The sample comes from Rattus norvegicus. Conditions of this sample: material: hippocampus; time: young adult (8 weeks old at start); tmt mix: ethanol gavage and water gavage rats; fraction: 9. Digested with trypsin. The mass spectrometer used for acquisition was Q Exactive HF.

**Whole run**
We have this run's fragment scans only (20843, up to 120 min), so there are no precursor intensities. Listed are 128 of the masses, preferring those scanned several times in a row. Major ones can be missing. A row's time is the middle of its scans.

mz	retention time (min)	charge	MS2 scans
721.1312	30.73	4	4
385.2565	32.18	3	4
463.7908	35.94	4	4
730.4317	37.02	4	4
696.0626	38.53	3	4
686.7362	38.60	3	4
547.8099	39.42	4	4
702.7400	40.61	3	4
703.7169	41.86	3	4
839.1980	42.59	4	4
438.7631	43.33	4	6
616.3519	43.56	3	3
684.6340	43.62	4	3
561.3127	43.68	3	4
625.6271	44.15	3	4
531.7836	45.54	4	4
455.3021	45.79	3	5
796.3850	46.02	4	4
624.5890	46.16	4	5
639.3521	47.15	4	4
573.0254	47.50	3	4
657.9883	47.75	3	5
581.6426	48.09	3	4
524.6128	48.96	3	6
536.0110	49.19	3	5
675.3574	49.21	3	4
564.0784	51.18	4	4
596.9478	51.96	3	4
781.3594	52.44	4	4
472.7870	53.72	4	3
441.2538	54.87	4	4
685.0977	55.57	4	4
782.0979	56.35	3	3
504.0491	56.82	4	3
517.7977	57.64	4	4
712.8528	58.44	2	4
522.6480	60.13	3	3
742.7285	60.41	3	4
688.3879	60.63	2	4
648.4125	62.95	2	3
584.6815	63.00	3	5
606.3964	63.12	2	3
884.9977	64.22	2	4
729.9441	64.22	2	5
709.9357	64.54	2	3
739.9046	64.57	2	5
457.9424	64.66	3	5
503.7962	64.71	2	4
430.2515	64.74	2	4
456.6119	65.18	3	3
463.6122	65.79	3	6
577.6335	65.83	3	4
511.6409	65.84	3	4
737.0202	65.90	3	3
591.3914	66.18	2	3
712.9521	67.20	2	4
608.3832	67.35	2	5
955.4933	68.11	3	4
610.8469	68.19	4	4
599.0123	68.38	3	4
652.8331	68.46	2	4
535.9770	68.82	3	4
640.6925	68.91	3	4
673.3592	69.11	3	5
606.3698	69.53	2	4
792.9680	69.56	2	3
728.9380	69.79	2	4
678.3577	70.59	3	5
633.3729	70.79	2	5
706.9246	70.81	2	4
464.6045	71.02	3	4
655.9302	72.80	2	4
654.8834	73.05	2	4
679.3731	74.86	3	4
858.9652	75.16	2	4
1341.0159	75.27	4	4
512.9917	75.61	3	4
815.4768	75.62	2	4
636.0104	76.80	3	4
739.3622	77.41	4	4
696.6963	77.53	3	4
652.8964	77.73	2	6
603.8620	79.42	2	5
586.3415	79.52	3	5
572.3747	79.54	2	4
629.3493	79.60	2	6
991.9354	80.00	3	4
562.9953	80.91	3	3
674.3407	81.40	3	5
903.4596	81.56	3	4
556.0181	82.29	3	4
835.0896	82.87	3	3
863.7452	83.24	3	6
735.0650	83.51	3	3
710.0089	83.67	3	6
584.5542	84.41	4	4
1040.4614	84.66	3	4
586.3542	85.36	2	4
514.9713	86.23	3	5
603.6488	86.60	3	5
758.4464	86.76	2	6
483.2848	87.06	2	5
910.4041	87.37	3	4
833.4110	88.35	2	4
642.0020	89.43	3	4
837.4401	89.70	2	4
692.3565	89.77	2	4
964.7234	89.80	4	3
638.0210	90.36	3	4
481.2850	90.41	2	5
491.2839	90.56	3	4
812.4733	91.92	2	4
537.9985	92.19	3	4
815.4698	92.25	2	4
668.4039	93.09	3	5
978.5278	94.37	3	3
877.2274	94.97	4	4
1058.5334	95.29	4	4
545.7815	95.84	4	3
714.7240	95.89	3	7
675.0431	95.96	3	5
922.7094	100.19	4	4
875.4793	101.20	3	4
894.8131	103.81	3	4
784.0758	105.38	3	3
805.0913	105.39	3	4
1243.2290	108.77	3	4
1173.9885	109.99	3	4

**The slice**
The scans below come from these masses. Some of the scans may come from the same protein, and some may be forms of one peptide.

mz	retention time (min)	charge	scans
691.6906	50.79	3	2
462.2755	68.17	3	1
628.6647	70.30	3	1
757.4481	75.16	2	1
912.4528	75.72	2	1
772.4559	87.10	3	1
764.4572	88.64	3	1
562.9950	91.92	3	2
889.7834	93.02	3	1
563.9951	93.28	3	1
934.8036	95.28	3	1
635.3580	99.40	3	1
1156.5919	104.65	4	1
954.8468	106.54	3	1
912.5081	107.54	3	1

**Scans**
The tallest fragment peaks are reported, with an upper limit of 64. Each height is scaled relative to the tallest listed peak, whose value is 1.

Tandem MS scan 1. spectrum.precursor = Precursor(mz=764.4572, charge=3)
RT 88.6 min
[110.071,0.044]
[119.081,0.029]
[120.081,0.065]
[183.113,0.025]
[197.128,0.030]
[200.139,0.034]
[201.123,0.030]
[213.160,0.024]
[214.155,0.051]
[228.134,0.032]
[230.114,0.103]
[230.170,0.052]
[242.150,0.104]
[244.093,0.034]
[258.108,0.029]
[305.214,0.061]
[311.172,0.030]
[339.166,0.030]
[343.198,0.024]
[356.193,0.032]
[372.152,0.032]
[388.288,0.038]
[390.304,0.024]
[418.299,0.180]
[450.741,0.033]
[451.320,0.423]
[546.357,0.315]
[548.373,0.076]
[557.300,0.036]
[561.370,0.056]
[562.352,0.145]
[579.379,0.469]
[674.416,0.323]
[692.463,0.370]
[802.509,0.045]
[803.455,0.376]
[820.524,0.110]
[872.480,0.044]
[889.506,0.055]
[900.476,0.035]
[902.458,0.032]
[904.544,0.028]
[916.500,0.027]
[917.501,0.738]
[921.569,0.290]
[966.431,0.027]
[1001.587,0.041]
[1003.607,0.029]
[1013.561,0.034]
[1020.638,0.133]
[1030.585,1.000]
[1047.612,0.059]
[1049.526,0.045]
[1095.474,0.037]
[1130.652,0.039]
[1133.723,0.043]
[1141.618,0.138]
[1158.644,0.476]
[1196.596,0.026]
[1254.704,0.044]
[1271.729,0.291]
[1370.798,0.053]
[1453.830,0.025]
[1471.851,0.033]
Labelled peaks:
| m/z | ion |
|---|---|
| 451.320 | y1 |
| 579.379 | y2 |
| 692.463 | y3 |
| 820.524 | y4 |
| 921.569 | y5 |
| 1020.638 | y6 |
| 1133.723 | y7 |
| 418.299 | b1 |
| 546.357 | b2 |
| 674.416 | b3 |
| 803.455 | b4 |
| 917.501 | b5 |
| 1030.585 | b6 |
| 1158.644 | b7 |
| 1271.729 | b8 |
| 1370.798 | b9 |
| 1471.851 | b10 |
| 561.370 | y2-H2O |
| 562.352 | y2-NH3 |
| 802.509 | y4-H2O |
| 904.544 | y5-NH3 |
| 1003.607 | y6-NH3 |
| 900.476 | b5-NH3 |
| 1013.561 | b6-NH3 |
| 1141.618 | b7-NH3 |
| 1254.704 | b8-NH3 |
| 1453.830 | b10-H2O |
| 390.304 | a1 |
| 889.506 | a5 |
| 1130.652 | a7 |
| 183.113 | internal VT-H2O |
| 200.139 | internal NL-CO |
| 201.123 | internal VT |
| 213.160 | internal IV |
| 214.155 | internal LQ-CO |
| 228.134 | internal NL |
| 230.114 | internal TQ |
| 242.150 | internal LQ |
| 244.093 | internal EN |
| 258.108 | internal QE |
| 343.198 | internal TQL |
| 356.193 | internal NLQ |
| 372.152 | internal QEN |
| 305.214 | intact tag |
Possible sequences:
1) (+304.21)-LQQENLQIVTQLQK(+304.21): 0.99
Source protein: Serine/threonine-protein kinase Nek9 (Nek9, A0A8I6AQL7)

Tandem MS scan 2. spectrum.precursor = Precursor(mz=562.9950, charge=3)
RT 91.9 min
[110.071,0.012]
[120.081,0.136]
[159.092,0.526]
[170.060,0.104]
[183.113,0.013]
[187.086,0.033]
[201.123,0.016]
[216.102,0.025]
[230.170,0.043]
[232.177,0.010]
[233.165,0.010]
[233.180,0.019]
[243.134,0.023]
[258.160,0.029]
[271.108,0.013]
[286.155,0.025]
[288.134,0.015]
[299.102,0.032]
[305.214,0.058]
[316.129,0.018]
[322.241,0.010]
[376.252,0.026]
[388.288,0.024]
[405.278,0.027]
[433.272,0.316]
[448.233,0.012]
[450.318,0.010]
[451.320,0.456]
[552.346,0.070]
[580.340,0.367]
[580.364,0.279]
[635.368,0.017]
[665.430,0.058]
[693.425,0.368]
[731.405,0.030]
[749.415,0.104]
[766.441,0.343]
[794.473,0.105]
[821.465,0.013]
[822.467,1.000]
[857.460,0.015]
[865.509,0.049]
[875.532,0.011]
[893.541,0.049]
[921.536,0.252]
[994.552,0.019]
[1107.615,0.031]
Labelled peaks:
| m/z | ion |
|---|---|
| 451.320 | y1 |
| 580.364 | y2 |
| 766.441 | y3 |
| 865.509 | y4 |
| 994.552 | y5 |
| 433.272 | b1 |
| 580.340 | b2 |
| 693.425 | b3 |
| 822.467 | b4 |
| 921.536 | b5 |
| 1107.615 | b6 |
| 749.415 | y3-NH3 |
| 405.278 | a1 |
| 552.346 | a2 |
| 665.430 | a3 |
| 794.473 | a4 |
| 893.541 | a5 |
| 243.134 | internal LE |
| 258.160 | internal VW-CO |
| 286.155 | internal VW |
| 288.134 | internal WE-CO |
| 316.129 | internal WE |
| 120.081 | immonium F |
| 159.092 | immonium W |
| 305.214 | intact tag |
Possible sequences:
1) (+304.21)-QFLEVWEK(+304.21): 0.99
Source protein: Acylamino-acid-releasing enzyme (Apeh, P13676)

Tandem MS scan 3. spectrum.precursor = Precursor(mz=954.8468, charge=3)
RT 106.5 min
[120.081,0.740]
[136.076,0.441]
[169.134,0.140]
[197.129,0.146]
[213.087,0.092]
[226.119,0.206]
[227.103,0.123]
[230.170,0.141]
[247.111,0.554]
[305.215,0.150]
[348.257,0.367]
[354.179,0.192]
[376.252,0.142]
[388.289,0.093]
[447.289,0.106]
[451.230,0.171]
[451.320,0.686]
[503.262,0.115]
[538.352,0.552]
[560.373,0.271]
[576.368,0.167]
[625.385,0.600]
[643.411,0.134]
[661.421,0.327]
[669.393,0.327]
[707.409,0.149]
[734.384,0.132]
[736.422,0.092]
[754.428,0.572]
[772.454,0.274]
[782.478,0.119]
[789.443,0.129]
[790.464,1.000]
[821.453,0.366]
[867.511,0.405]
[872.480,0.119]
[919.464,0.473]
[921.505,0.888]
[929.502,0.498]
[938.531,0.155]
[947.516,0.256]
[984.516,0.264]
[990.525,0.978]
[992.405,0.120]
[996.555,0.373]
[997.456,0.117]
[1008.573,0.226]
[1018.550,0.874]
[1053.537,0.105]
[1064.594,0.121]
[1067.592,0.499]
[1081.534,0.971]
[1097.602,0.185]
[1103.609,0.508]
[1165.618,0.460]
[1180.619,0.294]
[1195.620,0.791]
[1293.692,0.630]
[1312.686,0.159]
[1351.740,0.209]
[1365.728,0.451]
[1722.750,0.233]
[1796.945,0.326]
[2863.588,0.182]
Labelled peaks:
| m/z | ion |
|---|---|
| 451.320 | y1 |
| 538.352 | y2 |
| 625.385 | y3 |
| 754.428 | y4 |
| 867.511 | y5 |
| 996.555 | y6 |
| 1067.592 | y7 |
| 1351.740 | y10 |
| 376.252 | b1 |
| 447.289 | b2 |
| 560.373 | b3 |
| 661.421 | b4 |
| 790.464 | b5 |
| 921.505 | b6 |
| 1081.534 | b7 |
| 1293.692 | b9 |
| 736.422 | y4-H2O |
| 643.411 | b4-H2O |
| 772.454 | b5-H2O |
| 348.257 | a1 |
| 1053.537 | a7 |
| 120.081 | immonium F |
| 305.215 | intact tag |
Possible sequences:
1) (+304.21)-AALTEMC(+57.02)LVAFGNLAELESSK(+304.21): 0.99
Source protein: Rap1 GTPase-GDP dissociation stimulator 1 (Rap1gds1, A0A0G2K1D2)

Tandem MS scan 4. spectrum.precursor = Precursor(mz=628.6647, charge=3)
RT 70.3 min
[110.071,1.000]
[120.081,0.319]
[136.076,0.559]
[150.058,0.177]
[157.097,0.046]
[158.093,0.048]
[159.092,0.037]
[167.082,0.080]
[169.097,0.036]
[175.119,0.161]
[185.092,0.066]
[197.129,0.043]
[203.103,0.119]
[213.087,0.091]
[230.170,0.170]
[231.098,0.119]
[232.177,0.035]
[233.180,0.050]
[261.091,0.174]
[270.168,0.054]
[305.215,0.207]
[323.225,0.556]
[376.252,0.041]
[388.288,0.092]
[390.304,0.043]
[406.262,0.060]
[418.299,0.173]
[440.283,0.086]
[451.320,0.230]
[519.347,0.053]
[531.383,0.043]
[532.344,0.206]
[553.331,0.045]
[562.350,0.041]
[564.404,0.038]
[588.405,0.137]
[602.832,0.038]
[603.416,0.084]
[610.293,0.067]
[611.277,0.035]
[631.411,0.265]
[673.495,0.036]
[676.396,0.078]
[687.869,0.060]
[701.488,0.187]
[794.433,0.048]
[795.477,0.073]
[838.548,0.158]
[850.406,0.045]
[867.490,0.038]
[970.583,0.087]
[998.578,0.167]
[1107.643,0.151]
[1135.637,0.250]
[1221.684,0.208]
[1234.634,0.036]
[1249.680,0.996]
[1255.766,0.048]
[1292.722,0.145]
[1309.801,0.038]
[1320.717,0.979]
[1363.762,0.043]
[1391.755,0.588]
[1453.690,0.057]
Labelled peaks:
| m/z | ion |
|---|---|
| 150.058 | y1 |
| 418.299 | b1 |
| 531.383 | b2 |
| 588.405 | b3 |
| 701.488 | b4 |
| 838.548 | b5 |
| 998.578 | b6 |
| 1135.637 | b7 |
| 1249.680 | b8 |
| 1320.717 | b9 |
| 1391.755 | b10 |
| 261.091 | y2-H2O |
| 687.869 | b10-NH3++ |
| 390.304 | a1 |
| 673.495 | a4 |
| 970.583 | a6 |
| 1107.643 | a7 |
| 1221.684 | a8 |
| 1292.722 | a9 |
| 1363.762 | a10 |
| 203.103 | internal TE-CO |
| 213.087 | internal TE-H2O |
| 231.098 | internal TE |
| 110.071 | immonium H |
| 305.215 | intact tag |
Possible sequences:
1) (+304.21)-LLGIHC(+57.02)HNAALTEM: 0.99
Source protein: Rap1 GTPase-GDP dissociation stimulator 1 (Rap1gds1, A0A0G2K1D2)

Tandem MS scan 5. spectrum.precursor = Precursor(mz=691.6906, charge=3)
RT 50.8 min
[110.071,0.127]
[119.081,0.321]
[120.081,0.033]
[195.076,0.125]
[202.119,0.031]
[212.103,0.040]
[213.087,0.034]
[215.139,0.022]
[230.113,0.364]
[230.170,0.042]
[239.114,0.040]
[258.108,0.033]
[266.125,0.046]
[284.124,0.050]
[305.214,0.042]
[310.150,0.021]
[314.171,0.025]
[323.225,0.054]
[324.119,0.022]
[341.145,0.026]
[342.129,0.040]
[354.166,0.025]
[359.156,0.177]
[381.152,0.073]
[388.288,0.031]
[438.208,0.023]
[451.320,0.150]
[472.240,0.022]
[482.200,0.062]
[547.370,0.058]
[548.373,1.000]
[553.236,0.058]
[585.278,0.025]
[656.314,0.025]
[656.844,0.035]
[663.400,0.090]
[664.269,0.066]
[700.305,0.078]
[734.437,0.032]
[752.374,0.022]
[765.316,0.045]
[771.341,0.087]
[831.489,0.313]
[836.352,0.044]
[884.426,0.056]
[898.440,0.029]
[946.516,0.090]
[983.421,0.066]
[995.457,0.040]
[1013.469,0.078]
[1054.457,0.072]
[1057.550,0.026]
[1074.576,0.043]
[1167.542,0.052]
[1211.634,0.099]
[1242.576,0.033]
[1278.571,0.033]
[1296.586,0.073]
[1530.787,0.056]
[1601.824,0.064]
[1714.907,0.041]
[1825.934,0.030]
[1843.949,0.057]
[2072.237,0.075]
Labelled peaks:
| m/z | ion |
|---|---|
| 451.320 | y1 |
| 548.373 | y2 |
| 663.400 | y3 |
| 734.437 | y4 |
| 831.489 | y5 |
| 946.516 | y6 |
| 1074.576 | y7 |
| 1211.634 | y8 |
| 656.844 | y9++ |
| 1530.787 | y11 |
| 1601.824 | y12 |
| 1714.907 | y13 |
| 1843.949 | y14 |
| 230.113 | b2 |
| 359.156 | b3 |
| 472.240 | b4 |
| 1242.576 | b11 |
| 1057.550 | y7-NH3 |
| 1825.934 | y14-H2O |
| 212.103 | b2-H2O |
| 213.087 | b2-NH3 |
| 341.145 | b3-H2O |
| 342.129 | b3-NH3 |
| 202.119 | a2 |
| 239.114 | internal TH |
| 258.108 | internal QE |
| 266.125 | internal HQ |
| 284.124 | internal DPA |
| 310.150 | internal ATH |
| 314.171 | internal ELA |
| 381.152 | internal HQD |
| 438.208 | internal ATHQ |
| 482.200 | internal THQD |
| 110.071 | immonium H |
| 120.081 | immonium F |
| 305.214 | intact tag |
Possible sequences:
1) TQELAFATHQDPADPK(+304.21): 0.99
Source protein: Dedicator of cytokinesis 7 (Dock7, A0A8I6ACL2)

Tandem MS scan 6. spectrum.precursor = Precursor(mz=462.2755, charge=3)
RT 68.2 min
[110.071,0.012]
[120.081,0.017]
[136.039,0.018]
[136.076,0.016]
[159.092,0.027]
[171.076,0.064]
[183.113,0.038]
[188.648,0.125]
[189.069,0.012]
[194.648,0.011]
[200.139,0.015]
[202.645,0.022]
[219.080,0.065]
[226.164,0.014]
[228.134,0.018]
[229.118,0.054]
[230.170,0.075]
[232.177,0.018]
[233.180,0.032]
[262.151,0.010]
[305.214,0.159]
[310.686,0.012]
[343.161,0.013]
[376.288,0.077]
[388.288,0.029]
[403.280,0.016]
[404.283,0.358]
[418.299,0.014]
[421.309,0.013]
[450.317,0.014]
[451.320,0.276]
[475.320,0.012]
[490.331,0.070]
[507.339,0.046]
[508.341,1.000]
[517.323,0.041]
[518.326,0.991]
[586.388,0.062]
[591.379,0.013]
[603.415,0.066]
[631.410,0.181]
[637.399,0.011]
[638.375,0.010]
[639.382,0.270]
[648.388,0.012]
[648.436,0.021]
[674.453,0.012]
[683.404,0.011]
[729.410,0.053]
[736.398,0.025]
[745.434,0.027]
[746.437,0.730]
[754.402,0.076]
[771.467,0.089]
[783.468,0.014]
Labelled peaks:
| m/z | ion |
|---|---|
| 451.320 | y1 |
| 226.164 | y1++ |
| 508.341 | y2 |
| 639.382 | y3 |
| 754.402 | y4 |
| 404.283 | b1 |
| 518.326 | b2 |
| 631.410 | b3 |
| 746.437 | b4 |
| 736.398 | y4-H2O |
| 729.410 | b4-NH3 |
| 376.288 | a1 |
| 490.331 | a2 |
| 603.415 | a3 |
| 189.069 | internal MG |
| 200.139 | internal NL-CO |
| 228.134 | internal NL |
| 229.118 | internal LD |
| 343.161 | internal NLD |
| 305.214 | intact tag |
Possible sequences:
1) (+304.21)-VNLDMGK(+304.21): 0.99
Source protein: Probable phospholipid-transporting ATPase IIB (Atp9b, D4ABB8)

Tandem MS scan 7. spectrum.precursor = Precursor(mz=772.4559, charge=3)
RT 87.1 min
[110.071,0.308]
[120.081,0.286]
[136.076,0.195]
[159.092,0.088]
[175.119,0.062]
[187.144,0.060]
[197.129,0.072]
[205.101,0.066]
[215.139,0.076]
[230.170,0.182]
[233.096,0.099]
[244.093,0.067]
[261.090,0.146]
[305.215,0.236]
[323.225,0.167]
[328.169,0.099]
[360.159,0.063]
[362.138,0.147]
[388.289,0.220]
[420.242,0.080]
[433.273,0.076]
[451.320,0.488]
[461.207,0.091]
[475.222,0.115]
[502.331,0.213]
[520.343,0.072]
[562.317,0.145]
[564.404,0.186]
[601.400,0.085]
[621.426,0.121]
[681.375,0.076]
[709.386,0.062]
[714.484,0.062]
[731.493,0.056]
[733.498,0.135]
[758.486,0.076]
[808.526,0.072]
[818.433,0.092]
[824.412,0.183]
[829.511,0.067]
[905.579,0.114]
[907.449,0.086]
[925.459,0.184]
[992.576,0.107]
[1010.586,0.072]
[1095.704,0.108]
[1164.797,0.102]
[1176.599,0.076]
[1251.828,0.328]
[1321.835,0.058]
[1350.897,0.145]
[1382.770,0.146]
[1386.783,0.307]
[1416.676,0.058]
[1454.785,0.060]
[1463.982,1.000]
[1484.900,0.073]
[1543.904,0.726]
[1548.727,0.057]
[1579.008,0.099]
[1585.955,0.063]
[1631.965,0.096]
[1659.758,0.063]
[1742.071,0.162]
Labelled peaks:
| m/z | ion |
|---|---|
| 451.320 | y1 |
| 564.404 | y2 |
| 1164.797 | y5 |
| 1251.828 | y6 |
| 1350.897 | y7 |
| 1463.982 | y8 |
| 1579.008 | y9 |
| 1742.071 | y10 |
| 215.139 | b2 |
| 475.222 | b4 |
| 714.484 | y4-H2O |
| 197.129 | b2-H2O |
| 328.169 | b3-H2O |
| 187.144 | a2 |
| 360.159 | internal MEV |
| 362.138 | internal TME |
| 461.207 | internal TMEV |
| 601.400 | internal K(+304.21)PA |
| 136.076 | immonium Y |
| 305.215 | intact tag |
Possible sequences:
1) ITMEVYDLVSK(+304.21)PAIK(+304.21): 0.99
Source protein: CD48 antigen (Cd48, P10252)

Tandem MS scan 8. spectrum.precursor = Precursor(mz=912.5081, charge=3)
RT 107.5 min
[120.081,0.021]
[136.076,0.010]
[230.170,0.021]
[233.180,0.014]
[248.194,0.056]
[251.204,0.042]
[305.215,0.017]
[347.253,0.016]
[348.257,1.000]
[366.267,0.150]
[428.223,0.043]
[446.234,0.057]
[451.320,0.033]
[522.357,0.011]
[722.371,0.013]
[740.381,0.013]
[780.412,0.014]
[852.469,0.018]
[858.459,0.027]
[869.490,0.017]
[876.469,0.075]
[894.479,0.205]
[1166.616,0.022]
Labelled peaks:
| m/z | ion |
|---|---|
| 451.320 | y1 |
| 522.357 | y2 |
| 1166.616 | y8 |
| 852.469 | y5-H2O |
| 780.412 | b8-NH3 |
| 120.081 | immonium F |
| 305.215 | intact tag |
Possible sequences:
1) IQGSGILQLFANLLTPQASC(+57.02)TAK(+304.21): 0.60
Source protein: Rap1 GTPase-GDP dissociation stimulator 1 (Rap1gds1, A0A0G2K1D2), if the peptide is right

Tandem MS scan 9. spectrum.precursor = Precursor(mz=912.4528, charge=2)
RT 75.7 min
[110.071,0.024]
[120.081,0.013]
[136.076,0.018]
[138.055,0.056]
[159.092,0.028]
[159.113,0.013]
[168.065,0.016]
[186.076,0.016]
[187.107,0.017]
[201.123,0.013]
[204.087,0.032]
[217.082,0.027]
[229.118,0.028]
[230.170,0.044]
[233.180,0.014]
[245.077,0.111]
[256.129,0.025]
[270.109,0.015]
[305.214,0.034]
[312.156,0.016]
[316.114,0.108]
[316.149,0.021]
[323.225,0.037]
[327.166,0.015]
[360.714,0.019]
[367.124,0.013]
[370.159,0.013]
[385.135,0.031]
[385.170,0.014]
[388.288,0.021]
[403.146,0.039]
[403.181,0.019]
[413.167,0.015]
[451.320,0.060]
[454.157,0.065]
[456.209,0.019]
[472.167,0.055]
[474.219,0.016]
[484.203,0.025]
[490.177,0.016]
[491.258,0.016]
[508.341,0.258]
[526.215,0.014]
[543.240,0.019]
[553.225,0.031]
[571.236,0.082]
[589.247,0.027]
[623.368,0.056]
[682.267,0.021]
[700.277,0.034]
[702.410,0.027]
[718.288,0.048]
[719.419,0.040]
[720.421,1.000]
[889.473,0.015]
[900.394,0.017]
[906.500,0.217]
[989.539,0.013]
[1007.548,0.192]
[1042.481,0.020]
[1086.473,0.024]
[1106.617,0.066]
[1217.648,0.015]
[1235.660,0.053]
Labelled peaks:
| m/z | ion |
|---|---|
| 451.320 | y1 |
| 508.341 | y2 |
| 623.368 | y3 |
| 720.421 | y4 |
| 906.500 | y5 |
| 1007.548 | y6 |
| 1106.617 | y7 |
| 1235.660 | y8 |
| 245.077 | b2 |
| 316.114 | b3 |
| 403.146 | b4 |
| 490.177 | b5 |
| 589.247 | b6 |
| 718.288 | b7 |
| 702.410 | y4-H2O |
| 889.473 | y5-NH3 |
| 989.539 | y6-H2O |
| 1217.648 | y8-H2O |
| 385.135 | b4-H2O |
| 472.167 | b5-H2O |
| 571.236 | b6-H2O |
| 700.277 | b7-H2O |
| 900.394 | b9-H2O |
| 1086.473 | b10-H2O |
| 217.082 | a2 |
| 159.113 | internal SV-CO |
| 187.107 | internal SV |
| 201.123 | internal VT |
| 229.118 | internal VE |
| 270.109 | internal PDG |
| 316.149 | internal SVE |
| 403.181 | internal SSVE |
| 159.092 | immonium W |
| 305.214 | intact tag |
Possible sequences:
1) DEASSVEVTWPDGK(+304.21): 0.99
Source protein: Cartilage acidic protein 1 (Crtac1, A0A096MJG4)

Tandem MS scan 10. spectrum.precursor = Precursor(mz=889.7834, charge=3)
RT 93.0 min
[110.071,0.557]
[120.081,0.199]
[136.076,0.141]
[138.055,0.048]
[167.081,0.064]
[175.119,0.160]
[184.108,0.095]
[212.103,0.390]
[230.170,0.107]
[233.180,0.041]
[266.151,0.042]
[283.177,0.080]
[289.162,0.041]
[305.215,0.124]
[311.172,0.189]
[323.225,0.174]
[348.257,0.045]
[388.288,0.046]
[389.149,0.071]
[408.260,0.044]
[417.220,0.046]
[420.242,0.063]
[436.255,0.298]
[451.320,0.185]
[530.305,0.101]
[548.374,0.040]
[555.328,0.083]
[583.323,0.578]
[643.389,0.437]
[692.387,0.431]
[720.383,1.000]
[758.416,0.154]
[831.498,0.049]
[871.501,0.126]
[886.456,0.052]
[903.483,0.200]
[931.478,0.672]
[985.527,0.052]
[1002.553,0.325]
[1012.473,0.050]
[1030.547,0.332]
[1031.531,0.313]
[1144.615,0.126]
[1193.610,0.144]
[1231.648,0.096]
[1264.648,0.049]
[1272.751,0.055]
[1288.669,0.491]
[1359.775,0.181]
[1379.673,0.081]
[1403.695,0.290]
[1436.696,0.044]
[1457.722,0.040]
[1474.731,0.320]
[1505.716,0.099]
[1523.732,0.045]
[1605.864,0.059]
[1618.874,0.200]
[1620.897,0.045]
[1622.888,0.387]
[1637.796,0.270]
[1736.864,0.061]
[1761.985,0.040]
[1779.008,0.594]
Labelled peaks:
| m/z | ion |
|---|---|
| 175.119 | y1 |
| 289.162 | y2 |
| 417.220 | y3 |
| 530.305 | y4 |
| 643.389 | y5 |
| 758.416 | y6 |
| 871.501 | y7 |
| 1031.531 | y8 |
| 1144.615 | y9 |
| 1231.648 | y10 |
| 1288.669 | y11 |
| 1403.695 | y12 |
| 1474.731 | y13 |
| 1637.796 | y14 |
| 1736.864 | y15 |
| 436.255 | b1 |
| 583.323 | b2 |
| 720.383 | b3 |
| 931.478 | b5 |
| 1030.547 | b6 |
| 1193.610 | b7 |
| 1264.648 | b8 |
| 1379.673 | b9 |
| 1436.696 | b10 |
| 1523.732 | b11 |
| 1505.716 | b11-H2O |
| 408.260 | a1 |
| 555.328 | a2 |
| 692.387 | a3 |
| 903.483 | a5 |
| 1002.553 | a6 |
| 184.108 | internal PN-CO |
| 212.103 | internal PN |
| 311.172 | internal PNV |
| 389.149 | internal C(+57.02)LD |
| 110.071 | immonium H |
| 120.081 | immonium F |
| 136.076 | immonium Y |
| 305.215 | intact tag |
Possible sequences:
1) (+304.21)-MFHPNVYADGSIC(+57.02)LDILQNR: 0.99
Source protein: Ubiquitin-conjugating enzyme E2 B (Ube2b, P63149)

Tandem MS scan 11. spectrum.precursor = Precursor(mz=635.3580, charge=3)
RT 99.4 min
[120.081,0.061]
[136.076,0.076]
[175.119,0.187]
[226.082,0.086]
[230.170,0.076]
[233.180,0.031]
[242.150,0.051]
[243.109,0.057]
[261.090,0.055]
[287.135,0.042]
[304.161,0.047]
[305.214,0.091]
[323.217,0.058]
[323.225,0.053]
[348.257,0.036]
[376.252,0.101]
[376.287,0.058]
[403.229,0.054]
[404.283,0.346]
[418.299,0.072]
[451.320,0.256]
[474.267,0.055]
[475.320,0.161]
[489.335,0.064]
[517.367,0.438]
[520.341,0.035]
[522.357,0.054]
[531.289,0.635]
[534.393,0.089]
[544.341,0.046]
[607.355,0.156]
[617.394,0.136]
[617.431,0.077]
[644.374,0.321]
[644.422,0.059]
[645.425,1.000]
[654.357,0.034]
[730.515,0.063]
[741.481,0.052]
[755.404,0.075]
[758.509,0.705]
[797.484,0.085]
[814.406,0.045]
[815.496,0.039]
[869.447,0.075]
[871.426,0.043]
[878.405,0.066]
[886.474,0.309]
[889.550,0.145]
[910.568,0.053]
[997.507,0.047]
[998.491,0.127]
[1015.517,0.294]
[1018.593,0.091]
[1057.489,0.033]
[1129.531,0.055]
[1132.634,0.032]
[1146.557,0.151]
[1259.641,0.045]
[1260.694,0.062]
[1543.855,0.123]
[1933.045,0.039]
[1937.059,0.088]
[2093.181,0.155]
Labelled peaks:
| m/z | ion |
|---|---|
| 175.119 | y1 |
| 304.161 | y2 |
| 403.229 | y3 |
| 474.267 | y4 |
| 531.289 | y5 |
| 644.374 | y6 |
| 886.474 | y8 |
| 1015.517 | y9 |
| 1146.557 | y10 |
| 1259.641 | y11 |
| 404.283 | b1 |
| 517.367 | b2 |
| 645.425 | b3 |
| 758.509 | b4 |
| 889.550 | b5 |
| 1018.593 | b6 |
| 1132.634 | b7 |
| 1260.694 | b8 |
| 287.135 | y2-NH3 |
| 755.404 | y7-NH3 |
| 869.447 | y8-NH3 |
| 997.507 | y9-H2O |
| 998.491 | y9-NH3 |
| 1129.531 | y10-NH3 |
| 741.481 | b4-NH3 |
| 376.287 | a1 |
| 617.431 | a3 |
| 730.515 | a4 |
| 242.150 | internal LQ |
| 243.109 | internal NQ |
| 261.090 | internal ME |
| 305.214 | intact tag |
Possible sequences:
1) (+304.21)-VLQLMENQIGAVER: 0.99
Source protein: Slit homolog 1 protein (Slit1, O88279)

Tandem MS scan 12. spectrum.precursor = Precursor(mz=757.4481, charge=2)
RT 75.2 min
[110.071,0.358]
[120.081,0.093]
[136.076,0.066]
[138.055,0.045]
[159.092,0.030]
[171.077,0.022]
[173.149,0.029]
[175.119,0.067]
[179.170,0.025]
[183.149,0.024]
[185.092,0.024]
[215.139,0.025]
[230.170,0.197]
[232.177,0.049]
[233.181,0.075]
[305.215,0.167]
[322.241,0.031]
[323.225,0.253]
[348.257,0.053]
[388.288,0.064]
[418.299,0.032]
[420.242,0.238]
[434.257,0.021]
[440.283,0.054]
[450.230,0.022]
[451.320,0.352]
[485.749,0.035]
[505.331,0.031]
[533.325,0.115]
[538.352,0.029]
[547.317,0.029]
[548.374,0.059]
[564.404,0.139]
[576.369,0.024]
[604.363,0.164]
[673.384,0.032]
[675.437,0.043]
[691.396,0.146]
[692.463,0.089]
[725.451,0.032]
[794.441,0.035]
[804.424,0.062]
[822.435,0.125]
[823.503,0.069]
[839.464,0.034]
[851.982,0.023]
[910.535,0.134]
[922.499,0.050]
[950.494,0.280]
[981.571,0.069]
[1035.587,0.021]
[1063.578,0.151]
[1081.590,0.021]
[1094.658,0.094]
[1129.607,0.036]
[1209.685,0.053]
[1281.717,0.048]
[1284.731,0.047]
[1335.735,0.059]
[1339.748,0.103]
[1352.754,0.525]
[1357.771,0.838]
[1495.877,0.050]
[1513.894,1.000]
Labelled peaks:
| m/z | ion |
|---|---|
| 451.320 | y1 |
| 564.404 | y2 |
| 692.463 | y3 |
| 823.503 | y4 |
| 910.535 | y5 |
| 981.571 | y6 |
| 1094.658 | y7 |
| 420.242 | b1 |
| 533.325 | b2 |
| 604.363 | b3 |
| 691.396 | b4 |
| 822.435 | b5 |
| 950.494 | b6 |
| 1063.578 | b7 |
| 675.437 | y3-NH3 |
| 673.384 | b4-H2O |
| 804.424 | b5-H2O |
| 505.331 | a2 |
| 576.369 | a3 |
| 794.441 | a5 |
| 922.499 | a6 |
| 1035.587 | a7 |
| 1513.894 | parent |
| 305.215 | intact tag |
Possible sequences:
1) (+304.21)-DLASMQLK(+304.21): 0.85
2) (+304.21)-DLASMQIK(+304.21): 0.15
I/L variants: identical fragment masses.
Source protein: Probable phospholipid-transporting ATPase IIB (Atp9b, D4ABB8)

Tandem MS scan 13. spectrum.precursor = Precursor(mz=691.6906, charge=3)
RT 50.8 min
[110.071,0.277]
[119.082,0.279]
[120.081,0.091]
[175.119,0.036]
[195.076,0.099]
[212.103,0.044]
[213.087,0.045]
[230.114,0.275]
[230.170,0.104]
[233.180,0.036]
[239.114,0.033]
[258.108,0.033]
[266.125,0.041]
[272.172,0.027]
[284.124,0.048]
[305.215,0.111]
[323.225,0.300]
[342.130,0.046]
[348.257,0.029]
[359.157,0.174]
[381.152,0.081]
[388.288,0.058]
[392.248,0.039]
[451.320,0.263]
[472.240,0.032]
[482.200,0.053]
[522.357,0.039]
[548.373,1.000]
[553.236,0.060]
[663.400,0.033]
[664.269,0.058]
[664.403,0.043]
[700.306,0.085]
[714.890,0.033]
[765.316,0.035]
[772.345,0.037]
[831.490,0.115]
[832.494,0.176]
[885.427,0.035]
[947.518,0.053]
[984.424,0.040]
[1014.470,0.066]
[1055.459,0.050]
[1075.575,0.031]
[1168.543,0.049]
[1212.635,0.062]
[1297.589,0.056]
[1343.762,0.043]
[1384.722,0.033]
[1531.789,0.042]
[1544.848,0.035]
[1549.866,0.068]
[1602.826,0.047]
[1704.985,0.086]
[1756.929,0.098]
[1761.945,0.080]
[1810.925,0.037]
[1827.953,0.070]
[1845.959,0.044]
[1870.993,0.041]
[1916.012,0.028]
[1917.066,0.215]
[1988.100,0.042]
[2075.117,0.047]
Same precursor as scan 5 and at about the same time. Recurring here: that scan's b2, b3, b4, y1, y2, y3 and y5.
Labelled peaks:
| m/z | ion |
|---|---|
| 451.320 | y1 |
| 548.373 | y2 |
| 663.400 | y3 |
| 831.490 | y5 |
| 230.114 | b2 |
| 359.157 | b3 |
| 472.240 | b4 |
| 212.103 | b2-H2O |
| 213.087 | b2-NH3 |
| 342.130 | b3-NH3 |
| 239.114 | internal TH |
| 258.108 | internal QE |
| 266.125 | internal HQ |
| 284.124 | internal DPA |
| 381.152 | internal HQD |
| 482.200 | internal THQD |
| 110.071 | immonium H |
| 120.081 | immonium F |
| 305.215 | intact tag |
Possible sequences:
1) TQELAFATHQDPADPK(+304.21): 0.90
Source protein: Dedicator of cytokinesis 7 (Dock7, A0A8I6ACL2)

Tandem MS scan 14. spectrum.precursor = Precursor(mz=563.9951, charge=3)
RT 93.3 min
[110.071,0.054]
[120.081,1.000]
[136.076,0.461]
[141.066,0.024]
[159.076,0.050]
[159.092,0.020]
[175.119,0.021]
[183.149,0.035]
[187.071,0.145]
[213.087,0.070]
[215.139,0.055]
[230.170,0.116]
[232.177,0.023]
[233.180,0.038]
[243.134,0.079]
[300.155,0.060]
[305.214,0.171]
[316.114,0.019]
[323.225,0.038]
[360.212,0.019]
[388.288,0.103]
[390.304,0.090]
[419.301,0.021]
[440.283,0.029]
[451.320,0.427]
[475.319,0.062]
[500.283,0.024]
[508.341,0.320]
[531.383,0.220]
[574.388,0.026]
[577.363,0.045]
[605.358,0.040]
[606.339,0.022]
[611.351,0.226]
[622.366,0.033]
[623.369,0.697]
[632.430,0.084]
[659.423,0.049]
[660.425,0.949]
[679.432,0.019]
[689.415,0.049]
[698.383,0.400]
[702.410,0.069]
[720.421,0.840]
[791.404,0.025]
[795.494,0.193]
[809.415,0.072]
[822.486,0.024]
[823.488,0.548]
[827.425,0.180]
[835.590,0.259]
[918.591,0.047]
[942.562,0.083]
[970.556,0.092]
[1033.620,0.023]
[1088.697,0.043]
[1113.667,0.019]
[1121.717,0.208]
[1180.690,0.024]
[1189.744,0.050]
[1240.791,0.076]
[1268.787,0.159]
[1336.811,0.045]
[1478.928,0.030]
Labelled peaks:
| m/z | ion |
|---|---|
| 451.320 | y1 |
| 508.341 | y2 |
| 623.369 | y3 |
| 720.421 | y4 |
| 531.383 | b2 |
| 660.425 | b3 |
| 823.488 | b4 |
| 970.556 | b5 |
| 605.358 | y3-H2O |
| 606.339 | y3-NH3 |
| 702.410 | y4-H2O |
| 390.304 | a1 |
| 632.430 | a3 |
| 795.494 | a4 |
| 942.562 | a5 |
| 213.087 | internal PN(+0.98) |
| 215.139 | internal LE-CO |
| 243.134 | internal LE |
| 120.081 | immonium F |
| 136.076 | immonium Y |
| 305.214 | intact tag |
Possible sequences:
1) (+304.21)-ILEYFPN(+0.98)GK(+304.21): 0.99
Source protein: CD48 antigen (Cd48, P10252)

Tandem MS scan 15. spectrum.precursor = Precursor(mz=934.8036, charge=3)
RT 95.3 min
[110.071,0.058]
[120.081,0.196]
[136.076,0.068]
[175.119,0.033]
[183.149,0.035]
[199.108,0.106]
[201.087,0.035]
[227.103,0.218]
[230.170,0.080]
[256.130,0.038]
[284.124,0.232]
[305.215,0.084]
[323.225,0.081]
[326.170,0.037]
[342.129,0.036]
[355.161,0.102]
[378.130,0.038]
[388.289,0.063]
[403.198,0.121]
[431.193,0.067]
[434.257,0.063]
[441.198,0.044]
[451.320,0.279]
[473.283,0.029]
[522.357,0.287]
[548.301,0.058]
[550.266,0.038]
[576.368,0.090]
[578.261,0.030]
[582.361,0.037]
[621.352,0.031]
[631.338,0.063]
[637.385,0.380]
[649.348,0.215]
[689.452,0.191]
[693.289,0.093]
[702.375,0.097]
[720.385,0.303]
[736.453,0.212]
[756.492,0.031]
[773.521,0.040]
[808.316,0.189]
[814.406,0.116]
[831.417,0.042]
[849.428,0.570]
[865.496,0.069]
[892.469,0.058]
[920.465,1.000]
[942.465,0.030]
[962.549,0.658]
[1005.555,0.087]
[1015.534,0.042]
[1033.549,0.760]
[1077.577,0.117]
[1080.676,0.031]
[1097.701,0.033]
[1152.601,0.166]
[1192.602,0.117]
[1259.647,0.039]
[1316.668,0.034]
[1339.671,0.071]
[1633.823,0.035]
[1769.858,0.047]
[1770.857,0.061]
Labelled peaks:
| m/z | ion |
|---|---|
| 451.320 | y1 |
| 522.357 | y2 |
| 637.385 | y3 |
| 736.453 | y4 |
| 865.496 | y5 |
| 962.549 | y6 |
| 1077.577 | y7 |
| 1192.602 | y8 |
| 1339.671 | y9 |
| 1769.858 | y13 |
| 434.257 | b1 |
| 548.301 | b2 |
| 649.348 | b3 |
| 720.385 | b4 |
| 849.428 | b5 |
| 920.465 | b6 |
| 1033.549 | b7 |
| 1259.647 | b9 |
| 1316.668 | b10 |
| 631.338 | b3-H2O |
| 702.375 | b4-H2O |
| 831.417 | b5-H2O |
| 1015.534 | b7-H2O |
| 621.352 | a3 |
| 892.469 | a6 |
| 1005.555 | a7 |
| 199.108 | internal PE-CO |
| 201.087 | internal AE |
| 227.103 | internal PE |
| 284.124 | internal PEG |
| 326.170 | internal PEV |
| 342.129 | internal DPE |
| 378.130 | internal FDD |
| 431.193 | internal PEGF |
| 441.198 | internal DPEV |
| 578.261 | internal PEGFF |
| 693.289 | internal PEGFFD |
| 120.081 | immonium F |
| 305.215 | intact tag |
| 1770.857 | y13 13C |
Possible sequences:
1) (+304.21)-ENTAEALPEGFFDDPEVDAK(+304.21): 0.99
Source protein: Zinc finger protein 830 (Znf830, Q3MHS2)

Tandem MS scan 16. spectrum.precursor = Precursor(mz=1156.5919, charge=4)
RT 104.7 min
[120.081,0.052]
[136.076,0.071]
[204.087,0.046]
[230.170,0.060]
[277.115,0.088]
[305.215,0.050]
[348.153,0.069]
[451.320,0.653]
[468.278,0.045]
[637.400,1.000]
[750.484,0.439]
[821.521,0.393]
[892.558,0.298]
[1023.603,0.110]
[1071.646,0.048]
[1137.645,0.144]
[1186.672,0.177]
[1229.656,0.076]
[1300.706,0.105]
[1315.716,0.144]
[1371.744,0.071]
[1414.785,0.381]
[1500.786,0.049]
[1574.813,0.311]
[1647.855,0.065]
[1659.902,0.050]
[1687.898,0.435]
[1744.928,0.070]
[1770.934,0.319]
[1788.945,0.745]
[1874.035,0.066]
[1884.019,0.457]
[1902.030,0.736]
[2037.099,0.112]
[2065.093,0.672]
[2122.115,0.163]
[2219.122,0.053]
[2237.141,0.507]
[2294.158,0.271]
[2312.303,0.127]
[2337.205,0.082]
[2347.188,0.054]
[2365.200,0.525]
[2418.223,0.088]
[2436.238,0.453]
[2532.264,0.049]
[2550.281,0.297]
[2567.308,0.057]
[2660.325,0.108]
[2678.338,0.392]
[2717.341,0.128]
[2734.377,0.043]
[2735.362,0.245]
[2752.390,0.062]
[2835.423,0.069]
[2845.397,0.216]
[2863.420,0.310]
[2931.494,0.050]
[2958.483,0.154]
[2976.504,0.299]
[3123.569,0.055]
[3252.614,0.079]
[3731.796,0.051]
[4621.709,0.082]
Labelled peaks:
| m/z | ion |
|---|---|
| 451.320 | y1 |
| 637.400 | y2 |
| 750.484 | y3 |
| 821.521 | y4 |
| 892.558 | y5 |
| 1023.603 | y6 |
| 1137.645 | y7 |
| 1300.706 | y8 |
| 1371.744 | y9 |
| 1500.786 | y10 |
| 1647.855 | y11 |
| 2835.423 | y23 |
| 468.278 | b1 |
| 1071.646 | b4 |
| 1186.672 | b5 |
| 1315.716 | b6 |
| 1414.785 | b7 |
| 1574.813 | b8 |
| 1687.898 | b9 |
| 1788.945 | b10 |
| 1902.030 | b11 |
| 2065.093 | b12 |
| 2122.115 | b13 |
| 2237.141 | b14 |
| 2294.158 | b15 |
| 2365.200 | b16 |
| 2436.238 | b17 |
| 2550.281 | b18 |
| 2678.338 | b19 |
| 2735.362 | b20 |
| 2863.420 | b21 |
| 2976.504 | b22 |
| 3123.569 | b23 |
| 3252.614 | b24 |
| 3731.796 | b28 |
| 1770.934 | b10-H2O |
| 1884.019 | b11-H2O |
| 2219.122 | b14-H2O |
| 2347.188 | b16-H2O |
| 2418.223 | b17-H2O |
| 2532.264 | b18-H2O |
| 2660.325 | b19-H2O |
| 2717.341 | b20-H2O |
| 2845.397 | b21-H2O |
| 2958.483 | b22-H2O |
| 1659.902 | a9 |
| 1874.035 | a11 |
| 2037.099 | a12 |
| 2337.205 | a16 |
| 348.153 | internal FEA |
| 120.081 | immonium F |
| 136.076 | immonium Y |
| 305.215 | intact tag |
Possible sequences:
1) (+304.21)-YNGK(+304.21)DEVC(+57.02)LTLYGDGAANQGQIFEAYNMAALWK(+304.21): 0.99
Source protein: Pyruvate dehydrogenase E1 component subunit alpha, somatic form, mitochondrial (Pdha1, P26284)

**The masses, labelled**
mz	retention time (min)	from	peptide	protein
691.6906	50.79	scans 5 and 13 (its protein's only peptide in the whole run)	TQELAFATHQDPADPK(+304.21)	Dock7 (rests on one peptide)
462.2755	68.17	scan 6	(+304.21)-VNLDMGK(+304.21)	Atp9b
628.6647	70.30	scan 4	(+304.21)-LLGIHC(+57.02)HNAALTEM	Rap1gds1
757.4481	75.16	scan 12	(+304.21)-DLASMQLK(+304.21)	Atp9b
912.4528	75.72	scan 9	DEASSVEVTWPDGK(+304.21)	Crtac1
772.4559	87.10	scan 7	ITMEVYDLVSK(+304.21)PAIK(+304.21)	Cd48
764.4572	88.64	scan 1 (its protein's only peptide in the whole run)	(+304.21)-LQQENLQIVTQLQK(+304.21)	Nek9 (rests on one peptide)
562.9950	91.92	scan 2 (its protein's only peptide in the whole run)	(+304.21)-QFLEVWEK(+304.21)	Apeh (rests on one peptide)
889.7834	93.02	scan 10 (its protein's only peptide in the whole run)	(+304.21)-MFHPNVYADGSIC(+57.02)LDILQNR	Ube2b (rests on one peptide)
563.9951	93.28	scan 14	(+304.21)-ILEYFPN(+0.98)GK(+304.21)	Cd48
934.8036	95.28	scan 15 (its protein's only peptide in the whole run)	(+304.21)-ENTAEALPEGFFDDPEVDAK(+304.21)	Znf830 (rests on one peptide)
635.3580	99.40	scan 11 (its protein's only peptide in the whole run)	(+304.21)-VLQLMENQIGAVER	Slit1 (rests on one peptide)
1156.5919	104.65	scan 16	(+304.21)-YNGK(+304.21)DEVC(+57.02)LTLYGDGAANQGQIFEAYNMAALWK(+304.21)	Pdha1
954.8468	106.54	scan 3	(+304.21)-AALTEMC(+57.02)LVAFGNLAELESSK(+304.21)	Rap1gds1
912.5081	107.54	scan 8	IQGSGILQLFANLLTPQASC(+57.02)TAK(+304.21) (uncertain)	Rap1gds1, if the peptide is right

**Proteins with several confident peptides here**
- Scans 3 and 4: 2 peptides of Rap1 GTPase-GDP dissociation stimulator 1 (Rap1gds1, A0A0G2K1D2). These scans cover residues 188-216 of its 607 residues. Scan 8 may belong here too.
- Scans 6 and 12: 2 peptides of Probable phospholipid-transporting ATPase IIB (Atp9b, D4ABB8). These scans cover residues 426-432 and 609-616 of its 1147 residues.
- Scans 7 and 14: 2 peptides of CD48 antigen (Cd48, P10252). These scans cover residues 64-72 and 120-134 of its 240 residues.